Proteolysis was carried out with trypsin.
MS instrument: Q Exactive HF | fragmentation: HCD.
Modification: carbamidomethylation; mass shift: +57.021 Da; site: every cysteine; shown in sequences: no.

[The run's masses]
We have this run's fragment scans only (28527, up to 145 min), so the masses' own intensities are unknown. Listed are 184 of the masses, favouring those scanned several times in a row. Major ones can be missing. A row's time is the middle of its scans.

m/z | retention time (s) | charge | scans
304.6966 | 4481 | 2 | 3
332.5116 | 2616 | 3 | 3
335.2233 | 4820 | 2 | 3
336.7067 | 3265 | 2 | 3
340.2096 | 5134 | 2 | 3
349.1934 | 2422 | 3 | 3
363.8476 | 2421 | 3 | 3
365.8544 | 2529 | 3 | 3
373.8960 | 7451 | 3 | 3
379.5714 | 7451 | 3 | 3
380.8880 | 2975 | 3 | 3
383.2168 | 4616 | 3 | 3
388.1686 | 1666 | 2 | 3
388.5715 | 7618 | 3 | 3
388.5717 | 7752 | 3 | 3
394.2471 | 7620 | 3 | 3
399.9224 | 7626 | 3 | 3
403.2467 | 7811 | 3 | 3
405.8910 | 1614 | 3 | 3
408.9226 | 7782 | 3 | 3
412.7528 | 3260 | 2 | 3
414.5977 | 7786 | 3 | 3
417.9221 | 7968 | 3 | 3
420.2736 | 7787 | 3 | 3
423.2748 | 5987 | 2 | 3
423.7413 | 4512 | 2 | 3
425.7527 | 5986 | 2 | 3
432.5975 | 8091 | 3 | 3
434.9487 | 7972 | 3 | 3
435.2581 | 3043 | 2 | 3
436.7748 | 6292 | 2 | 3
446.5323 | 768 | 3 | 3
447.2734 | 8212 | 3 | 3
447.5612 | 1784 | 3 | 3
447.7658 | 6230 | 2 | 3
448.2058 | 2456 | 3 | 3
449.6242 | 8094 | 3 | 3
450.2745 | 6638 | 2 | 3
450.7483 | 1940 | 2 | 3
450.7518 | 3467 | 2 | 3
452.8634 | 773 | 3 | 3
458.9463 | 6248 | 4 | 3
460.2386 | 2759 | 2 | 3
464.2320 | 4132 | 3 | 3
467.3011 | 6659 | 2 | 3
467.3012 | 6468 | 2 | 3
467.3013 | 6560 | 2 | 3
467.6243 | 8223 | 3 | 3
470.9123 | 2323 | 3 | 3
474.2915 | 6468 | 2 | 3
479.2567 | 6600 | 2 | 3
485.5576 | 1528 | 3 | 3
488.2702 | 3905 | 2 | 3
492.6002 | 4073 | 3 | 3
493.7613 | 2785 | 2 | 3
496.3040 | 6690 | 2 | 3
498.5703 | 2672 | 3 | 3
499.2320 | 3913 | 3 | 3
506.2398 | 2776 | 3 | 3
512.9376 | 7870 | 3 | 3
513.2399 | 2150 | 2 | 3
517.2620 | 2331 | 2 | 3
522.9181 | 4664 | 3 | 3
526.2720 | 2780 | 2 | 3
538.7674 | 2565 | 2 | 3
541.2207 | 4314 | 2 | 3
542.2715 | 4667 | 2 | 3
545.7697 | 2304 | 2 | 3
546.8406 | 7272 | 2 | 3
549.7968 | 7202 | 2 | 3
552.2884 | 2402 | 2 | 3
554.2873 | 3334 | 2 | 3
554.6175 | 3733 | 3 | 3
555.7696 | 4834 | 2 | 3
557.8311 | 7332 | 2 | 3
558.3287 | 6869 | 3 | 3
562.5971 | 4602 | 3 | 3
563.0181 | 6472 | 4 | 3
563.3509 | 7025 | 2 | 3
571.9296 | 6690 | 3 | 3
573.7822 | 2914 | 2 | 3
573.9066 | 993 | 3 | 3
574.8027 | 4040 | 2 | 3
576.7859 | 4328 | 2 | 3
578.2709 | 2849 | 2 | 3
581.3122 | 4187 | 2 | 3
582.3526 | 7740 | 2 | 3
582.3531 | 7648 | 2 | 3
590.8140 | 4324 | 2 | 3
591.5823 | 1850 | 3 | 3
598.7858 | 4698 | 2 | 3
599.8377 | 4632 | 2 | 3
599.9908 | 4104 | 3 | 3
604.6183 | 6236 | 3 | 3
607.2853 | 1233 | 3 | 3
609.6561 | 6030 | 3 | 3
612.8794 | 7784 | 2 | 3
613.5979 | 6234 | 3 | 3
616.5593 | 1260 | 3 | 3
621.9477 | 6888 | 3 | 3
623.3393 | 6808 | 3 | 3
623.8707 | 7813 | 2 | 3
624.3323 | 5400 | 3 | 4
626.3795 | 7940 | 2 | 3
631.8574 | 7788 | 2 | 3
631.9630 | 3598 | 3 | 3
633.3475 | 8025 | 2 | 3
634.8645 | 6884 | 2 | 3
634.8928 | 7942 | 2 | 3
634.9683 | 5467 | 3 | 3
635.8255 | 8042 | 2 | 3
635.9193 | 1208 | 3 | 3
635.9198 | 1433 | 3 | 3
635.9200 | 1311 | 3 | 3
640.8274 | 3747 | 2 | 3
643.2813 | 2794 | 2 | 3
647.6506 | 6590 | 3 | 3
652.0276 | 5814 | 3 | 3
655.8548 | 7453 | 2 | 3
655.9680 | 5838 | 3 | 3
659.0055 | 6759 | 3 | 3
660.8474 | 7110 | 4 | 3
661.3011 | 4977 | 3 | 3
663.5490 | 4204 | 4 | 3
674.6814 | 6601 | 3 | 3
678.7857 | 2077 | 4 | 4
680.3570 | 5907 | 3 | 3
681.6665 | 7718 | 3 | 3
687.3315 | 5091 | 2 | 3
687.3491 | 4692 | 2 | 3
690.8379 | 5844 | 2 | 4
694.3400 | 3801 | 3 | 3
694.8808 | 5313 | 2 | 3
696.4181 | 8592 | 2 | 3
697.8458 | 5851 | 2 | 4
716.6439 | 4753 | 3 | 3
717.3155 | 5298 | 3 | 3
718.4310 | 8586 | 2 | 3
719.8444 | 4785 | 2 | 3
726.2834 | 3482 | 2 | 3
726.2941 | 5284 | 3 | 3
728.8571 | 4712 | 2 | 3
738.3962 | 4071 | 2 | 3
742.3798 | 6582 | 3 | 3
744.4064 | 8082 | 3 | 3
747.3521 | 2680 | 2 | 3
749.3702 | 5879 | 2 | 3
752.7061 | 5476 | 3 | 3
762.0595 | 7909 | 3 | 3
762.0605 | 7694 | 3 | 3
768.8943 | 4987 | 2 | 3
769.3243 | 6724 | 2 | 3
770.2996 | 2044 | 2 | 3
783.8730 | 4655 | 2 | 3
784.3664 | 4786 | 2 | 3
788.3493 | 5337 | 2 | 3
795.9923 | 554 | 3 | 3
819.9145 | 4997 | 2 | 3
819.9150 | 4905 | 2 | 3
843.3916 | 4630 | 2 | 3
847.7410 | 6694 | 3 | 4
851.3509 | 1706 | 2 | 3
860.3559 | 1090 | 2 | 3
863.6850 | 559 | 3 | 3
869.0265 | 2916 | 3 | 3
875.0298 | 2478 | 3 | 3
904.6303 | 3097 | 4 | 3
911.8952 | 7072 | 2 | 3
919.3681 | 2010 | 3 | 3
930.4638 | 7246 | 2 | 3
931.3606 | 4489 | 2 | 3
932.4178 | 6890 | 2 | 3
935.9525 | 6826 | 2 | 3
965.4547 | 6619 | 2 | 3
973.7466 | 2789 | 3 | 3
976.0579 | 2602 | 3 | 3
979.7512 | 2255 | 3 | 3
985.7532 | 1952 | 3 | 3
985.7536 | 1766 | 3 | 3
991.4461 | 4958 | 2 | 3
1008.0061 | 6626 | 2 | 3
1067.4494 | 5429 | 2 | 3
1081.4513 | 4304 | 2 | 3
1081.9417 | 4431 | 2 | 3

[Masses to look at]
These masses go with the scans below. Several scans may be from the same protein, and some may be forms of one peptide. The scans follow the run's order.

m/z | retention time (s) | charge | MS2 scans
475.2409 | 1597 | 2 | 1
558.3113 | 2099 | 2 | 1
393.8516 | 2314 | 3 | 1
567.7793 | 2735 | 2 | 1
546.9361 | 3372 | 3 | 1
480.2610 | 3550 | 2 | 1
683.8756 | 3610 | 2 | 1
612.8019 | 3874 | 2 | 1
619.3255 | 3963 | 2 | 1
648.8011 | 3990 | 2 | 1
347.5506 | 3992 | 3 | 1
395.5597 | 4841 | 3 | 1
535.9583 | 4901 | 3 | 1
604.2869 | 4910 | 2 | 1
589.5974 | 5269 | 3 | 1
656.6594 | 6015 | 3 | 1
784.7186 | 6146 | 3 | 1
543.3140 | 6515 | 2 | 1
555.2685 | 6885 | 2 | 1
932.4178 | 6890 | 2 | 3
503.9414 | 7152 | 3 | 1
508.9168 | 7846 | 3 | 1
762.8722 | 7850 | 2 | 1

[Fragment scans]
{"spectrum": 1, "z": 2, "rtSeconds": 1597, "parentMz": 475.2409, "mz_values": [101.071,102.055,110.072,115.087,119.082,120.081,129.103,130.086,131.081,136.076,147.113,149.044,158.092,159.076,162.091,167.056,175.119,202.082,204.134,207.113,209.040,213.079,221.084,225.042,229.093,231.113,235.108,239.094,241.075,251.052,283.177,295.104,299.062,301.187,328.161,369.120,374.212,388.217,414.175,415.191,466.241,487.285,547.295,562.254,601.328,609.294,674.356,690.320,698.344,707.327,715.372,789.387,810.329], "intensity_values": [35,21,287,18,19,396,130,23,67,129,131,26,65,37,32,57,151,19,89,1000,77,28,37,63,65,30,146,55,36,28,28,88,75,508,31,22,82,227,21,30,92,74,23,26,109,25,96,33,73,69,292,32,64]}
Match: SFNNVSPGK (prob. 0.99)
Interpreted peaks: 120.08 [imm(F)], 129.10 [y1-H2O], 130.09 [y1-NH3], 147.11 [y1], 204.13 [y2], 207.11 [a2], 229.09 [int NN], 235.11 [b2], 283.18 [y3-H2O], 301.19 [y3], 328.16 [int NNV], 388.22 [y4], 415.19 [int NNVS], 466.24 [precursor-H2O 2+], 487.29 [y5], 562.25 [b5], 601.33 [y6], 698.34 [y7-NH3], 715.37 [y7]

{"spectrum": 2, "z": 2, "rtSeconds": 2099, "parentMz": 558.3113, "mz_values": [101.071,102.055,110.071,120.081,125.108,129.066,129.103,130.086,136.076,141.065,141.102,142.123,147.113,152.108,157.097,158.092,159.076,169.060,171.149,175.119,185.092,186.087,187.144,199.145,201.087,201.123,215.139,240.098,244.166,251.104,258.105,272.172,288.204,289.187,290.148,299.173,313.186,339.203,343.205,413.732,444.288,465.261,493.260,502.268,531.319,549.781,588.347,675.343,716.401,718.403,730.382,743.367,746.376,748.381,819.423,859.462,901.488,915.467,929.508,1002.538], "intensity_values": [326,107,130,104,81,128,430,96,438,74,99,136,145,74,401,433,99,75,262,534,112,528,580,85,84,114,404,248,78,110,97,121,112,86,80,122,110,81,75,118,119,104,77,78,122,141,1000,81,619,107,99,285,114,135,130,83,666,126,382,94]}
Match: LTGQQGSGVLR (prob. 0.99)
Interpreted peaks: 101.07 [imm(Q)], 129.10 [int GV-CO], 141.07 [int TG-H2O], 157.10 [int GV], 158.09 [y1-NH3], 159.08 [int TG], 175.12 [y1], 186.09 [int GQ], 187.14 [a2], 215.14 [b2], 244.17 [a3], 288.20 [y2], 413.73 [y8-H2O 2+], 444.29 [y4], 493.26 [y10-NH3 2+], 531.32 [y5], 588.35 [y6], 716.40 [y7], 901.49 [y9], 1002.54 [y10]

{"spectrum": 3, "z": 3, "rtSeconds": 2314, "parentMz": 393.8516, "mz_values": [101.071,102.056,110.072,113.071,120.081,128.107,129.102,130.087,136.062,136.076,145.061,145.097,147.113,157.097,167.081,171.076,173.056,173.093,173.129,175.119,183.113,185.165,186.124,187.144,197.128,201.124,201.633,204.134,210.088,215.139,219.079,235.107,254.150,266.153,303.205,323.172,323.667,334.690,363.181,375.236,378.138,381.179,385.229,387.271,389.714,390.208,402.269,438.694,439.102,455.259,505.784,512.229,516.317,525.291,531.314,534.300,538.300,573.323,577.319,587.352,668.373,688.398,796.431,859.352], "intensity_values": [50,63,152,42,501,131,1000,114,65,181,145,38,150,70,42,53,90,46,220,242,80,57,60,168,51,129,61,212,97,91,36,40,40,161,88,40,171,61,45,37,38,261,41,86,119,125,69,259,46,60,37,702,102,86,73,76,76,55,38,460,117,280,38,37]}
Match: GVFDDDEARR (prob. 0.99)
Interpreted peaks: 102.06 [imm(E)], 120.08 [imm(F)], 129.10 [a2], 157.10 [b2], 175.12 [y1], 201.63 [y3 2+], 266.15 [y4 2+], 323.67 [y5 2+], 381.18 [y6 2+], 385.23 [y3-NH3], 438.69 [y7 2+], 512.23 [y8 2+], 859.35 [y7-NH3]

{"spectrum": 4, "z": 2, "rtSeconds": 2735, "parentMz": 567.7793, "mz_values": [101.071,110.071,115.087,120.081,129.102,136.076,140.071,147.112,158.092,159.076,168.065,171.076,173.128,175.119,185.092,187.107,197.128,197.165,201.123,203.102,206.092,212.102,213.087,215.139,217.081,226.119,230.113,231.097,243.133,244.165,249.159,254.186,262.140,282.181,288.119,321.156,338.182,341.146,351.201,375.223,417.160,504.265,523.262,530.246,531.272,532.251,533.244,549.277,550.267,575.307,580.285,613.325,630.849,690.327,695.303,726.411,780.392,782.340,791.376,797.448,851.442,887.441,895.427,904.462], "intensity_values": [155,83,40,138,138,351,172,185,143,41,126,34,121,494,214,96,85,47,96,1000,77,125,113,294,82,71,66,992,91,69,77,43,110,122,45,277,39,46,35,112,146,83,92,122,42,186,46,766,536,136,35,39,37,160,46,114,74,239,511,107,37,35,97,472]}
Match: TEITDAEIDK (prob. 0.99)
Interpreted peaks: 129.10 [y1-H2O], 147.11 [y1], 203.10 [a2], 213.09 [b2-H2O], 231.10 [b2], 262.14 [y2], 288.12 [int TDA], 375.22 [y3], 417.16 [int TDAE], 504.27 [y4], 575.31 [y5], 690.33 [y6], 791.38 [y7], 887.44 [y8-NH3], 904.46 [y8]

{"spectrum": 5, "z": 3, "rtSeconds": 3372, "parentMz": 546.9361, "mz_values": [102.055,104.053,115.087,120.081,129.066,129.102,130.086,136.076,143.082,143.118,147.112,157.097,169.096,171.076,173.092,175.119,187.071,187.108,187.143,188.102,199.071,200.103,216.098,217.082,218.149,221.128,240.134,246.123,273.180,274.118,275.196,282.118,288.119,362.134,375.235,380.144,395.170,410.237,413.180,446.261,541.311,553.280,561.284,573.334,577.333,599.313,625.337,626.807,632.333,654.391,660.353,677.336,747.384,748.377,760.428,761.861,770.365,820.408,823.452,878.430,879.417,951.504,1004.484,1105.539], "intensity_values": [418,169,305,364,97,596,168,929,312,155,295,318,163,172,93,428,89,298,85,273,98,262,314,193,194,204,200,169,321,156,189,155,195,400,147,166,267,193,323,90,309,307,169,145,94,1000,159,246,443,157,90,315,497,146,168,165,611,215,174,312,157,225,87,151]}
Match: no peptide assigned

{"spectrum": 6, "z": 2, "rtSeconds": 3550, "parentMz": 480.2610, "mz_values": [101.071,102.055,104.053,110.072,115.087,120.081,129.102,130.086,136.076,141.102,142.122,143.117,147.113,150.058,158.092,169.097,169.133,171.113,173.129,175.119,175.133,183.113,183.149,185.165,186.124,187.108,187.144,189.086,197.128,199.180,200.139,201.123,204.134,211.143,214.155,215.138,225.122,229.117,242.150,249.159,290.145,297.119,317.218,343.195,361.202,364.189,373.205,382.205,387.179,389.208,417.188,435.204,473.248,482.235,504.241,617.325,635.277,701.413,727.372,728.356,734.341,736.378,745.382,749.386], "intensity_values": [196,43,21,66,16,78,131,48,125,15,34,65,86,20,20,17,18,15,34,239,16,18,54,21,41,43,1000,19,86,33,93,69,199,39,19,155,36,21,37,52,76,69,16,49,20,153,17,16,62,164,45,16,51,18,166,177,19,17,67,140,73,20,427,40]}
Match: TIQLDVDR (prob. 0.99)
Interpreted peaks: 101.07 [imm(Q)], 158.09 [y1-NH3], 175.12 [y1], 187.14 [a2], 197.13 [b2-H2O], 201.12 [int LD-CO], 214.16 [int IQ-CO], 215.14 [b2], 229.12 [int LD], 242.15 [int IQ], 290.15 [y2], 343.20 [b3], 364.19 [y6-H2O 2+], 504.24 [y4], 617.33 [y5], 727.37 [y6-H2O], 728.36 [y6-NH3], 745.38 [y6]

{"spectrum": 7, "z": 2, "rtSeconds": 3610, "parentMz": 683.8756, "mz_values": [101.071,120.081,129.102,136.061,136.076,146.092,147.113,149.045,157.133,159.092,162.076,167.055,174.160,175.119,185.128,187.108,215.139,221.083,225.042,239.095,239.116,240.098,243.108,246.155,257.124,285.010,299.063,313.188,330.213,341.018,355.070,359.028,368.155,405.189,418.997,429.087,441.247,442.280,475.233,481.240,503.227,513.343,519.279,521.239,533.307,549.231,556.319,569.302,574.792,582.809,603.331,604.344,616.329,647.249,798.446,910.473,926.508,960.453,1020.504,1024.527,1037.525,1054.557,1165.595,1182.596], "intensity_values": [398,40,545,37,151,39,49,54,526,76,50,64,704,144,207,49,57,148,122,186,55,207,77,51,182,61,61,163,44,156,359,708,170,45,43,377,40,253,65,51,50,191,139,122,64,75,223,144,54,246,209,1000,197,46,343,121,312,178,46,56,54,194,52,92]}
Match: AIQQQIENPVAR (prob. 0.99)
Interpreted peaks: 101.07 [imm(Q)], 157.13 [a2], 175.12 [y1], 185.13 [b2], 246.16 [y2], 313.19 [b3], 441.25 [b4], 442.28 [y4], 519.28 [y9-NH3 2+], 556.32 [y5], 569.30 [b5], 582.81 [y10-H2O 2+], 798.45 [y7], 926.51 [y8], 1037.53 [y9-NH3], 1054.56 [y9], 1165.60 [y10-NH3]

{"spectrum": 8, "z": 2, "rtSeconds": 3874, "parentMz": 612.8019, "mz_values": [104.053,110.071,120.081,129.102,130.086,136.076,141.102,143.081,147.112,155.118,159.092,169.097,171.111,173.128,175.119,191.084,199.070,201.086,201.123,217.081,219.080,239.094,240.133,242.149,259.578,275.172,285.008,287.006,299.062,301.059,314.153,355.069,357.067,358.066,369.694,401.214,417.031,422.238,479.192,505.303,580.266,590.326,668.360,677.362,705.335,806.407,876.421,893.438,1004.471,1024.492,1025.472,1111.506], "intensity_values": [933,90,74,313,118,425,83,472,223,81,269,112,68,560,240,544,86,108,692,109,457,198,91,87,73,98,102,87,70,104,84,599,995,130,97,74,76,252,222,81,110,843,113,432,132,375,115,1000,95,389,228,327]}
Match: LSMSESPAFQK (prob. 0.99)
Interpreted peaks: 104.05 [imm(M)], 120.08 [imm(F)], 129.10 [y1-H2O], 130.09 [y1-NH3], 141.10 [int PA-CO], 147.11 [y1], 169.10 [int PA], 173.13 [a2], 191.08 [int SM-CO], 199.07 [int SE-H2O], 201.12 [b2], 217.08 [int SE], 219.08 [int SM], 275.17 [y2], 314.15 [b3-H2O], 422.24 [y3], 590.33 [y5], 677.36 [y6], 806.41 [y7], 876.42 [y8-NH3], 893.44 [y8], 1111.51 [y10]

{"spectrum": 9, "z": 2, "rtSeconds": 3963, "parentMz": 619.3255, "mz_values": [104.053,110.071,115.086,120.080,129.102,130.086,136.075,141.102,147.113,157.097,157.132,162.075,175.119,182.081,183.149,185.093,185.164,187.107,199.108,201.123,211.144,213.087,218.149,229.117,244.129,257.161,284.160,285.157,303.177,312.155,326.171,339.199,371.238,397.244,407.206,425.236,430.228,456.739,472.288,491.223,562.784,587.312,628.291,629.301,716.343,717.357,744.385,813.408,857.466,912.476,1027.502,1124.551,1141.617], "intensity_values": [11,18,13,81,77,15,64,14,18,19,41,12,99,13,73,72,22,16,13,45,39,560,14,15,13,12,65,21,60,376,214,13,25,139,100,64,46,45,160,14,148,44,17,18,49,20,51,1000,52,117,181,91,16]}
Match: IPDVPEDTPVR (prob. 0.99)
Interpreted peaks: 175.12 [y1], 183.15 [a2], 185.09 [int PD-CO], 199.11 [int TP], 211.14 [b2], 213.09 [int PD], 257.16 [y2-NH3], 285.16 [y5-H2O 2+], 312.16 [int PDV], 326.17 [b3], 371.24 [y3], 397.24 [a4], 407.21 [y7 2+], 425.24 [b4], 456.74 [y8 2+], 472.29 [y4], 562.78 [y10 2+], 587.31 [y5], 813.41 [y7], 912.48 [y8], 1027.50 [y9], 1124.55 [y10]

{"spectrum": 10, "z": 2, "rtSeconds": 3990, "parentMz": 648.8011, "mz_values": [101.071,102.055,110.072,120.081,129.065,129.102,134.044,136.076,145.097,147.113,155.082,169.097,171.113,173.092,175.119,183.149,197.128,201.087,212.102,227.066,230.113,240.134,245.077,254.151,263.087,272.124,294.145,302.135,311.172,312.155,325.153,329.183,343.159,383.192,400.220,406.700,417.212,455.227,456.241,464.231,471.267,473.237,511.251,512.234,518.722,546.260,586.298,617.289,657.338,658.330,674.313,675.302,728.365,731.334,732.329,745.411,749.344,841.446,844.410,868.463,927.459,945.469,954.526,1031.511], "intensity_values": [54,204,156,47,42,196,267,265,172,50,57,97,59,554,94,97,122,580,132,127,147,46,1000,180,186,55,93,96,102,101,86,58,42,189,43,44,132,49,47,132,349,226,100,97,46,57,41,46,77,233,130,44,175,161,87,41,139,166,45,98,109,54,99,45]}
Match: QTVAEYGLTAED (prob. 0.99)
Interpreted peaks: 101.07 [a1], 102.06 [imm(E)], 134.04 [y1], 136.08 [imm(Y)], 212.10 [b2-H2O], 230.11 [b2], 245.08 [y2-H2O], 263.09 [y2], 302.14 [int TAE], 311.17 [b3-H2O], 312.16 [b3-NH3], 329.18 [b3], 383.19 [b4-NH3], 400.22 [b4], 511.25 [b5-H2O], 512.23 [b5-NH3], 674.31 [b6-H2O], 675.30 [b6-NH3], 731.33 [b7-H2O], 732.33 [b7-NH3], 749.34 [b7], 844.41 [b8-H2O], 945.47 [b9-H2O]

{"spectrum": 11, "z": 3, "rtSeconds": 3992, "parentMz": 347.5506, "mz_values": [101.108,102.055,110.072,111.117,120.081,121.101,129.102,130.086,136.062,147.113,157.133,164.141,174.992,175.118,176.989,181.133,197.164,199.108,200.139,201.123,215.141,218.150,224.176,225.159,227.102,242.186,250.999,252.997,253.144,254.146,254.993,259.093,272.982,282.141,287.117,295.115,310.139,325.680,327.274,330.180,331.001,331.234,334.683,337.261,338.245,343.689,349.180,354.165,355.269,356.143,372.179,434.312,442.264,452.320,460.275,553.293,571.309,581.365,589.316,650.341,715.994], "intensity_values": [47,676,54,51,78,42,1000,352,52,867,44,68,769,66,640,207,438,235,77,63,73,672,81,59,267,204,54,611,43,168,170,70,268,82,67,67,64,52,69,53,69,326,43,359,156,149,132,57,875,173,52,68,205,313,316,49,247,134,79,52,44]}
Match: KLIPEELAK (prob. 0.99)
Interpreted peaks: 101.11 [a1], 102.06 [imm(E)], 129.10 [y1-H2O], 130.09 [y1-NH3], 147.11 [y1], 199.11 [int PE-CO], 200.14 [y2-H2O], 201.12 [y2-NH3], 218.15 [y2], 224.18 [b2-H2O], 225.16 [b2-NH3], 227.10 [int PE], 242.19 [b2], 259.09 [int EE], 327.27 [a3], 331.23 [y3], 334.68 [y6-H2O 2+], 337.26 [b3-H2O], 338.25 [b3-NH3], 343.69 [y6 2+], 355.27 [b3], 356.14 [int PEE], 434.31 [b4-H2O], 442.26 [y4-H2O], 452.32 [b4], 460.28 [y4], 571.31 [y5-H2O], 581.37 [b5], 589.32 [y5]

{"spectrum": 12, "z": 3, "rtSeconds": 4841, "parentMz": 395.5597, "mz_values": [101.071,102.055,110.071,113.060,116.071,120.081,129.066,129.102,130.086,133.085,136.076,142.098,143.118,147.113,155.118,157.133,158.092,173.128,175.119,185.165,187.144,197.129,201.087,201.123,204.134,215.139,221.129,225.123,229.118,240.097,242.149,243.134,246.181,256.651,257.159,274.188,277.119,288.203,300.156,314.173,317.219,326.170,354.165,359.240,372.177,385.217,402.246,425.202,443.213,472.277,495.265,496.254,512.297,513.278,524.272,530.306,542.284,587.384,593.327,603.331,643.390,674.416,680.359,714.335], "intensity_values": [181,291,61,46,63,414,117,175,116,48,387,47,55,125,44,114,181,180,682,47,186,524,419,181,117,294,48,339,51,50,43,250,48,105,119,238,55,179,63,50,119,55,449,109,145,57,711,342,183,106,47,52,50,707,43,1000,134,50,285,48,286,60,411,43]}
Match: ELEAVIQQVR (prob. 0.99)
Interpreted peaks: 101.07 [imm(Q)], 102.06 [a1], 158.09 [y1-NH3], 175.12 [y1], 201.09 [int EA], 215.14 [a2], 225.12 [b2-H2O], 242.15 [int IQ], 243.13 [b2], 257.16 [y2-NH3], 274.19 [y2], 300.16 [int EAV], 314.17 [int LEA], 354.17 [b3-H2O], 372.18 [b3], 385.22 [y3-NH3], 402.25 [y3], 425.20 [b4-H2O], 443.21 [b4], 512.30 [y4-H2O], 513.28 [y4-NH3], 524.27 [b5-H2O], 530.31 [y4], 542.28 [b5], 643.39 [y5]

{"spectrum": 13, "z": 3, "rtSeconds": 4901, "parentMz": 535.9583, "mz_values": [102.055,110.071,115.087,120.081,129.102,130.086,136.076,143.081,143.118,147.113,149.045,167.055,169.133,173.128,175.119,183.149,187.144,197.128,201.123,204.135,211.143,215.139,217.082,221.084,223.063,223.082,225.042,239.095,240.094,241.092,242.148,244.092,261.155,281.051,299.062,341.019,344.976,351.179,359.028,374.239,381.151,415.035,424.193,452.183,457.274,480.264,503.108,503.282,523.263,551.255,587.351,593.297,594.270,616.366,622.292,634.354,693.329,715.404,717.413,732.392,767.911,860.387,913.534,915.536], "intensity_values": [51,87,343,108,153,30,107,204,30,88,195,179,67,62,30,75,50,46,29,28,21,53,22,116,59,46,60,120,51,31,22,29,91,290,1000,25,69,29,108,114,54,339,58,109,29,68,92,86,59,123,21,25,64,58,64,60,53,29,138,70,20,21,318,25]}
Match: AAAENHVPVTLELGGK (prob. 0.99)
Interpreted peaks: 102.06 [imm(E)], 110.07 [imm(H)], 115.09 [a2], 129.10 [y1-H2O], 130.09 [y1-NH3], 143.08 [b2], 147.11 [y1], 204.14 [y2], 261.16 [y3], 351.18 [int NHV], 374.24 [y4], 381.15 [int ENH], 457.27 [y9 2+], 503.28 [y5], 616.37 [y6], 693.33 [b7], 717.41 [y7], 732.39 [y14 2+], 767.91 [y15 2+], 913.53 [y9]

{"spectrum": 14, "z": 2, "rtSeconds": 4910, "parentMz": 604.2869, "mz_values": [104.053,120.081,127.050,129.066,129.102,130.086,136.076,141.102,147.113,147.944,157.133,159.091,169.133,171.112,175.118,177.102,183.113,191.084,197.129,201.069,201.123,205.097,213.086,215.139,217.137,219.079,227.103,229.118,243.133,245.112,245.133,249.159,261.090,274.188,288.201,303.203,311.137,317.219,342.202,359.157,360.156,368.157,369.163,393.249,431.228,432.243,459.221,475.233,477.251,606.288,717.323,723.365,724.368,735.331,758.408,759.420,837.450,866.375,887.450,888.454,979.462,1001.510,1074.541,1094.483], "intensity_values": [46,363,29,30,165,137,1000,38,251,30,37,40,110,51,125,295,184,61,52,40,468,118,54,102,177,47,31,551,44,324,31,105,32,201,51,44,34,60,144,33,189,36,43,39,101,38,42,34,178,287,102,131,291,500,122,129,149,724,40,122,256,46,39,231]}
Match: LDIMEECGIK (prob. 0.99)
Interpreted peaks: 104.05 [imm(M)], 129.10 [y1-H2O], 130.09 [y1-NH3], 147.11 [y1], 171.11 [int GI], 201.12 [a2], 217.14 [int IM-CO], 229.12 [b2], 245.13 [int IM], 261.09 [int ME], 317.22 [y3], 342.20 [b3], 360.16 [int DIM], 477.25 [y4], 606.29 [y5], 717.32 [y6-H2O], 735.33 [y6], 866.38 [y7], 979.46 [y8], 1094.48 [y9]

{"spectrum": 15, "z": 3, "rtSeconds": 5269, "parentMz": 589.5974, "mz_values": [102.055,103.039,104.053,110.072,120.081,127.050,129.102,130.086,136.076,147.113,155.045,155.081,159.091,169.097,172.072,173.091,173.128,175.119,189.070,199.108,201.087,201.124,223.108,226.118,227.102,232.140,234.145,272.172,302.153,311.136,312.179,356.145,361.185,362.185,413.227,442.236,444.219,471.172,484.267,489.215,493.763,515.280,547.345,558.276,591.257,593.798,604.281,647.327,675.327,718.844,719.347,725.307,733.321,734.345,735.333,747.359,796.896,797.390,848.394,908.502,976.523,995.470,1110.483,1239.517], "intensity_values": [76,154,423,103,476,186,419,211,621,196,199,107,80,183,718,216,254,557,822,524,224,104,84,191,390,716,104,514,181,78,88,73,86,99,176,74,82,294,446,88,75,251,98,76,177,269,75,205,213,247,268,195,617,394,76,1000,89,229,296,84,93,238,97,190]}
Match: MGLPEEDFNSYATHR (prob. 0.99)
Interpreted peaks: 102.06 [imm(E)], 104.05 [imm(M)], 110.07 [imm(H)], 120.08 [imm(F)], 136.08 [imm(Y)], 175.12 [y1], 189.07 [b2], 302.15 [b3], 312.18 [y2], 356.15 [int PEE], 413.23 [y3], 471.17 [int PEED], 484.27 [y4], 489.22 [y12 3+], 647.33 [y5], 733.32 [y12 2+], 848.39 [y7], 995.47 [y8]

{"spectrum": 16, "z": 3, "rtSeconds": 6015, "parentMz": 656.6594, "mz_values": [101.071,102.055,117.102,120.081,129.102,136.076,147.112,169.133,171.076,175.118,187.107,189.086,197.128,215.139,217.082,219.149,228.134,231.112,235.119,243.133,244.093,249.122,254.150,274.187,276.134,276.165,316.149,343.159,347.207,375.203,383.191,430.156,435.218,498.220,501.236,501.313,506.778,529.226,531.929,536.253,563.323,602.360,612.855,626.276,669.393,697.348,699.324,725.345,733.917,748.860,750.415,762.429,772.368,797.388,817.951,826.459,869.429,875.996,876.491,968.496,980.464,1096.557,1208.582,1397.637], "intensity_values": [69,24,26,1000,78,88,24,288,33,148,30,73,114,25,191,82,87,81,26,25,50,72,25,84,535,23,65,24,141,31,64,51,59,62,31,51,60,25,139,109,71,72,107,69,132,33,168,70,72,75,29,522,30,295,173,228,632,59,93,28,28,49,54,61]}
Match: AGFVPVGEDQVPHVEMTR (prob. 0.99)
Interpreted peaks: 101.07 [a2], 102.06 [imm(E)], 120.08 [imm(F)], 169.13 [int VP-CO], 175.12 [y1], 197.13 [int VP], 228.13 [int QV], 235.12 [int PH], 244.09 [int DQ], 254.15 [int PVG], 276.13 [b3], 276.17 [y2], 343.16 [int DQV], 347.21 [a4], 375.20 [b4], 383.19 [int PVGE], 430.16 [int GEDQ], 435.22 [y7 2+], 498.22 [int PVGED], 536.25 [y4], 626.28 [int PVGEDQ], 699.32 [y12 2+], 748.86 [y13 2+], 772.37 [y6], 797.39 [y14 2+], 869.43 [y7], 968.50 [y8], 1096.56 [y9], 1397.64 [y12]

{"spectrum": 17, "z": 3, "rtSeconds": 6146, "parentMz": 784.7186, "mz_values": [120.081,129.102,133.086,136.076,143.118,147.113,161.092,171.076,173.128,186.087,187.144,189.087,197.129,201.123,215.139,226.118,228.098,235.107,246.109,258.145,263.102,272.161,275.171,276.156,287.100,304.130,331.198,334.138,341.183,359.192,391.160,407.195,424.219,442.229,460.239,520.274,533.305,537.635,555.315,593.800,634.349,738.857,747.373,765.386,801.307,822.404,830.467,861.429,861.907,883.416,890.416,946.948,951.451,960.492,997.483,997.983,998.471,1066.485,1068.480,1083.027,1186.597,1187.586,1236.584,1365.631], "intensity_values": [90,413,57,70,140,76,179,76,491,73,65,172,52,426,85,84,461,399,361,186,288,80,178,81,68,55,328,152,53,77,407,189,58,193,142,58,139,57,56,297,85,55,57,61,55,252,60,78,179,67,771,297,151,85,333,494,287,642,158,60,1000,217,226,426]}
Match: TSGLTLGGGDKPQAADYAELMEK (prob. 0.99)
Interpreted peaks: 129.10 [y1-H2O], 136.08 [imm(Y)], 147.11 [y1], 161.09 [a2], 171.08 [b2-H2O], 189.09 [b2], 228.10 [b3-H2O], 246.11 [b3], 258.15 [y2-H2O], 272.16 [int GLT], 276.16 [y2], 287.10 [int GGGD], 331.20 [a4], 341.18 [b4-H2O], 359.19 [b4], 407.20 [y3], 442.23 [b5-H2O], 460.24 [b5], 520.27 [y4], 555.32 [b6-H2O], 738.86 [y13-NH3 2+], 747.37 [y13 2+], 861.91 [y16 2+], 883.42 [y7], 890.42 [y17 2+], 946.95 [y18 2+], 997.48 [y19 2+], 997.98 [y19 2+ isotope], 1365.63 [y12]

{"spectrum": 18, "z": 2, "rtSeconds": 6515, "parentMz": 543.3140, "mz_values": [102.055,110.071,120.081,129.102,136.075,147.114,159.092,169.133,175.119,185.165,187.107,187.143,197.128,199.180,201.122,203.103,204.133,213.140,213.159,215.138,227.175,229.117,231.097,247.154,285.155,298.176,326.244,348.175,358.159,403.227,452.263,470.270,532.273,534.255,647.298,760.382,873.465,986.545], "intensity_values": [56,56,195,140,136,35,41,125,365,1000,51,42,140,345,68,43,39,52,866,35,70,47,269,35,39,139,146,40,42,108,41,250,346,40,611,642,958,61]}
Match: VLLIDEIDR (prob. 0.99)
Interpreted peaks: 102.06 [imm(E)], 175.12 [y1], 185.17 [a2], 199.18 [int LL-CO], 201.12 [int ID-CO], 213.16 [b2], 227.18 [int LL], 229.12 [int ID], 326.24 [b3], 358.16 [int IDE], 403.23 [y3], 532.27 [y4], 647.30 [y5], 760.38 [y6], 873.47 [y7], 986.55 [y8]

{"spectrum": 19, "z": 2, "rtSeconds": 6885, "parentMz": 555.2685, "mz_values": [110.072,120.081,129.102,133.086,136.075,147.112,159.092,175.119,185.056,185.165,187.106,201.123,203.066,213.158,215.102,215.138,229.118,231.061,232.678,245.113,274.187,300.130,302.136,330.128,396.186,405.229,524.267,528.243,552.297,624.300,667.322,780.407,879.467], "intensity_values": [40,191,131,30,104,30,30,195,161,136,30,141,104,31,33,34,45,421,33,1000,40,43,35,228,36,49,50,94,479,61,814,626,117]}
Match: DDVIDFMVR (prob. 0.99)
Interpreted peaks: 120.08 [imm(F)], 175.12 [y1], 185.17 [int VI-CO], 187.11 [int DV-CO], 201.12 [int ID-CO], 203.07 [a2], 213.16 [int VI], 215.10 [int DV], 229.12 [int ID], 231.06 [b2], 274.19 [y2], 302.14 [a3], 330.13 [b3], 405.23 [y3], 552.30 [y4], 667.32 [y5], 780.41 [y6], 879.47 [y7]

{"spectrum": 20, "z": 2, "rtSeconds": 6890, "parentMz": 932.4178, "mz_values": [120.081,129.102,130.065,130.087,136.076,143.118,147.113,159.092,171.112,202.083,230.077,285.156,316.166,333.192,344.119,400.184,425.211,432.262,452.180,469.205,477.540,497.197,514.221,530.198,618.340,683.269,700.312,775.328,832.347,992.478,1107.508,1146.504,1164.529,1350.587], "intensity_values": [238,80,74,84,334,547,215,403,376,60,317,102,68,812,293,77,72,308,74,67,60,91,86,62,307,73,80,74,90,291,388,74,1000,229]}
Match: AVNDNWGN(deam)GTSEWVWK (prob. 0.98)
Interpreted peaks: 129.10 [y1-H2O], 130.09 [y1-NH3], 143.12 [a2], 147.11 [y1], 159.09 [imm(W)], 171.11 [b2], 202.08 [int ND-CO], 230.08 [int ND], 285.16 [b3], 316.17 [y2-NH3], 333.19 [y2], 344.12 [int NDN], 400.18 [b4], 432.26 [y3], 497.20 [b5-NH3], 514.22 [b5], 530.20 [int NDNW], 618.34 [y4], 683.27 [b6-NH3], 700.31 [b6], 992.48 [y8], 1107.51 [y9], 1146.50 [y10-H2O], 1164.53 [y10], 1350.59 [y11]

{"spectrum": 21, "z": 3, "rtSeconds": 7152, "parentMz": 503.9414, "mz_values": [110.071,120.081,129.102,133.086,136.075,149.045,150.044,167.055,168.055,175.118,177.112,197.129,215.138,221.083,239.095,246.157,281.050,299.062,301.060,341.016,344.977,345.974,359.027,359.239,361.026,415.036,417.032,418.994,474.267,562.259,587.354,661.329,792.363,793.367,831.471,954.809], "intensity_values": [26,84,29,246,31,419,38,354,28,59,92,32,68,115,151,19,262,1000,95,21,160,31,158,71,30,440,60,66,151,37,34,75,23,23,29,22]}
Match: EIAEHVMLIDLAR (prob. 0.90)
Interpreted peaks: 110.07 [imm(H)], 175.12 [y1], 215.14 [a2], 246.16 [y2], 359.24 [y3], 474.27 [y4], 562.26 [b5-H2O], 587.35 [y5], 661.33 [b6-H2O], 792.36 [b7-H2O], 793.37 [b7-H2O isotope], 831.47 [y7]

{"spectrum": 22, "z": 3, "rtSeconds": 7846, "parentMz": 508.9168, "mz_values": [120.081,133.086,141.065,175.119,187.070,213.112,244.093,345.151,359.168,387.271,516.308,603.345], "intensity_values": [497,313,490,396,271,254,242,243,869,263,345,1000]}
Match: GEGMTFADISEVIR (prob. 0.90)
Interpreted peaks: 120.08 [imm(F)], 175.12 [y1], 187.07 [b2], 244.09 [b3], 387.27 [y3], 516.31 [y4], 603.35 [y5]

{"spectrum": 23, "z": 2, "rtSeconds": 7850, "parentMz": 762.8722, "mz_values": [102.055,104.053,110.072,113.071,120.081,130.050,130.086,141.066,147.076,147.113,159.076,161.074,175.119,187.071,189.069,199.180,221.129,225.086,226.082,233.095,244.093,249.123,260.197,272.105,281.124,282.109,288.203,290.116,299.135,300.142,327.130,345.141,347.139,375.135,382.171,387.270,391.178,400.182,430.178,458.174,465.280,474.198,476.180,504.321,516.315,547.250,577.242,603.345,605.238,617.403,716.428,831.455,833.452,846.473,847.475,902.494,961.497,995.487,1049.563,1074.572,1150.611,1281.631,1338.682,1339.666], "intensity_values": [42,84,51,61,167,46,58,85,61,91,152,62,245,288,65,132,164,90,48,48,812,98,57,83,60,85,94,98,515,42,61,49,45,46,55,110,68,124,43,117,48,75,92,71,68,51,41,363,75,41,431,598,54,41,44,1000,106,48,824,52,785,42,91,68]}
The same neutral mass as scan 22, in a different charge state and at about the same time. Recurring here: that scan's b2, b3, y1, y3, y4 and y5.
Match: GEGMTFADISEVIR (prob. 0.99)
Interpreted peaks: 102.06 [imm(E)], 104.05 [imm(M)], 120.08 [imm(F)], 159.08 [a2], 161.07 [int GM-CO], 175.12 [y1], 187.07 [b2], 189.07 [int GM], 221.13 [int TF-CO], 226.08 [b3-H2O], 233.10 [int MT], 244.09 [b3], 249.12 [int TF], 272.11 [int GMT-H2O], 288.20 [y2], 290.12 [int GMT], 347.14 [a4], 375.14 [b4], 387.27 [y3], 458.17 [b5-H2O], 476.18 [b5], 516.32 [y4], 603.35 [y5], 605.24 [b6-H2O], 716.43 [y6], 831.46 [y7], 902.49 [y8], 1049.56 [y9], 1150.61 [y10], 1338.68 [y12]

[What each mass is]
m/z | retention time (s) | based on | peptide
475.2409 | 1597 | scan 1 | SFNNVSPGK
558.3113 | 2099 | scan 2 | LTGQQGSGVLR
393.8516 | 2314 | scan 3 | GVFDDDEARR
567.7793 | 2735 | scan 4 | TEITDAEIDK
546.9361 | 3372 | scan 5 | unassigned
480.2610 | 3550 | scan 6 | TIQLDVDR
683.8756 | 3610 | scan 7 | AIQQQIENPVAR
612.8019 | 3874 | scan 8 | LSMSESPAFQK
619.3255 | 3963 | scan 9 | IPDVPEDTPVR
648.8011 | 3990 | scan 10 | QTVAEYGLTAED
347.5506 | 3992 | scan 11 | KLIPEELAK
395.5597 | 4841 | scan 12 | ELEAVIQQVR
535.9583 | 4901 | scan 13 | AAAENHVPVTLELGGK
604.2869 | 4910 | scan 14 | LDIMEECGIK
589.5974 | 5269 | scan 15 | MGLPEEDFNSYATHR
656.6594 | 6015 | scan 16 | AGFVPVGEDQVPHVEMTR
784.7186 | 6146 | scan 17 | TSGLTLGGGDKPQAADYAELMEK
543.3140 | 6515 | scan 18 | VLLIDEIDR
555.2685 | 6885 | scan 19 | DDVIDFMVR
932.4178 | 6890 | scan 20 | AVNDNWGN(deam)GTSEWVWK
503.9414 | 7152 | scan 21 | EIAEHVMLIDLAR
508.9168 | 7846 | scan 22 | GEGMTFADISEVIR
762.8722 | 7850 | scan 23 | GEGMTFADISEVIR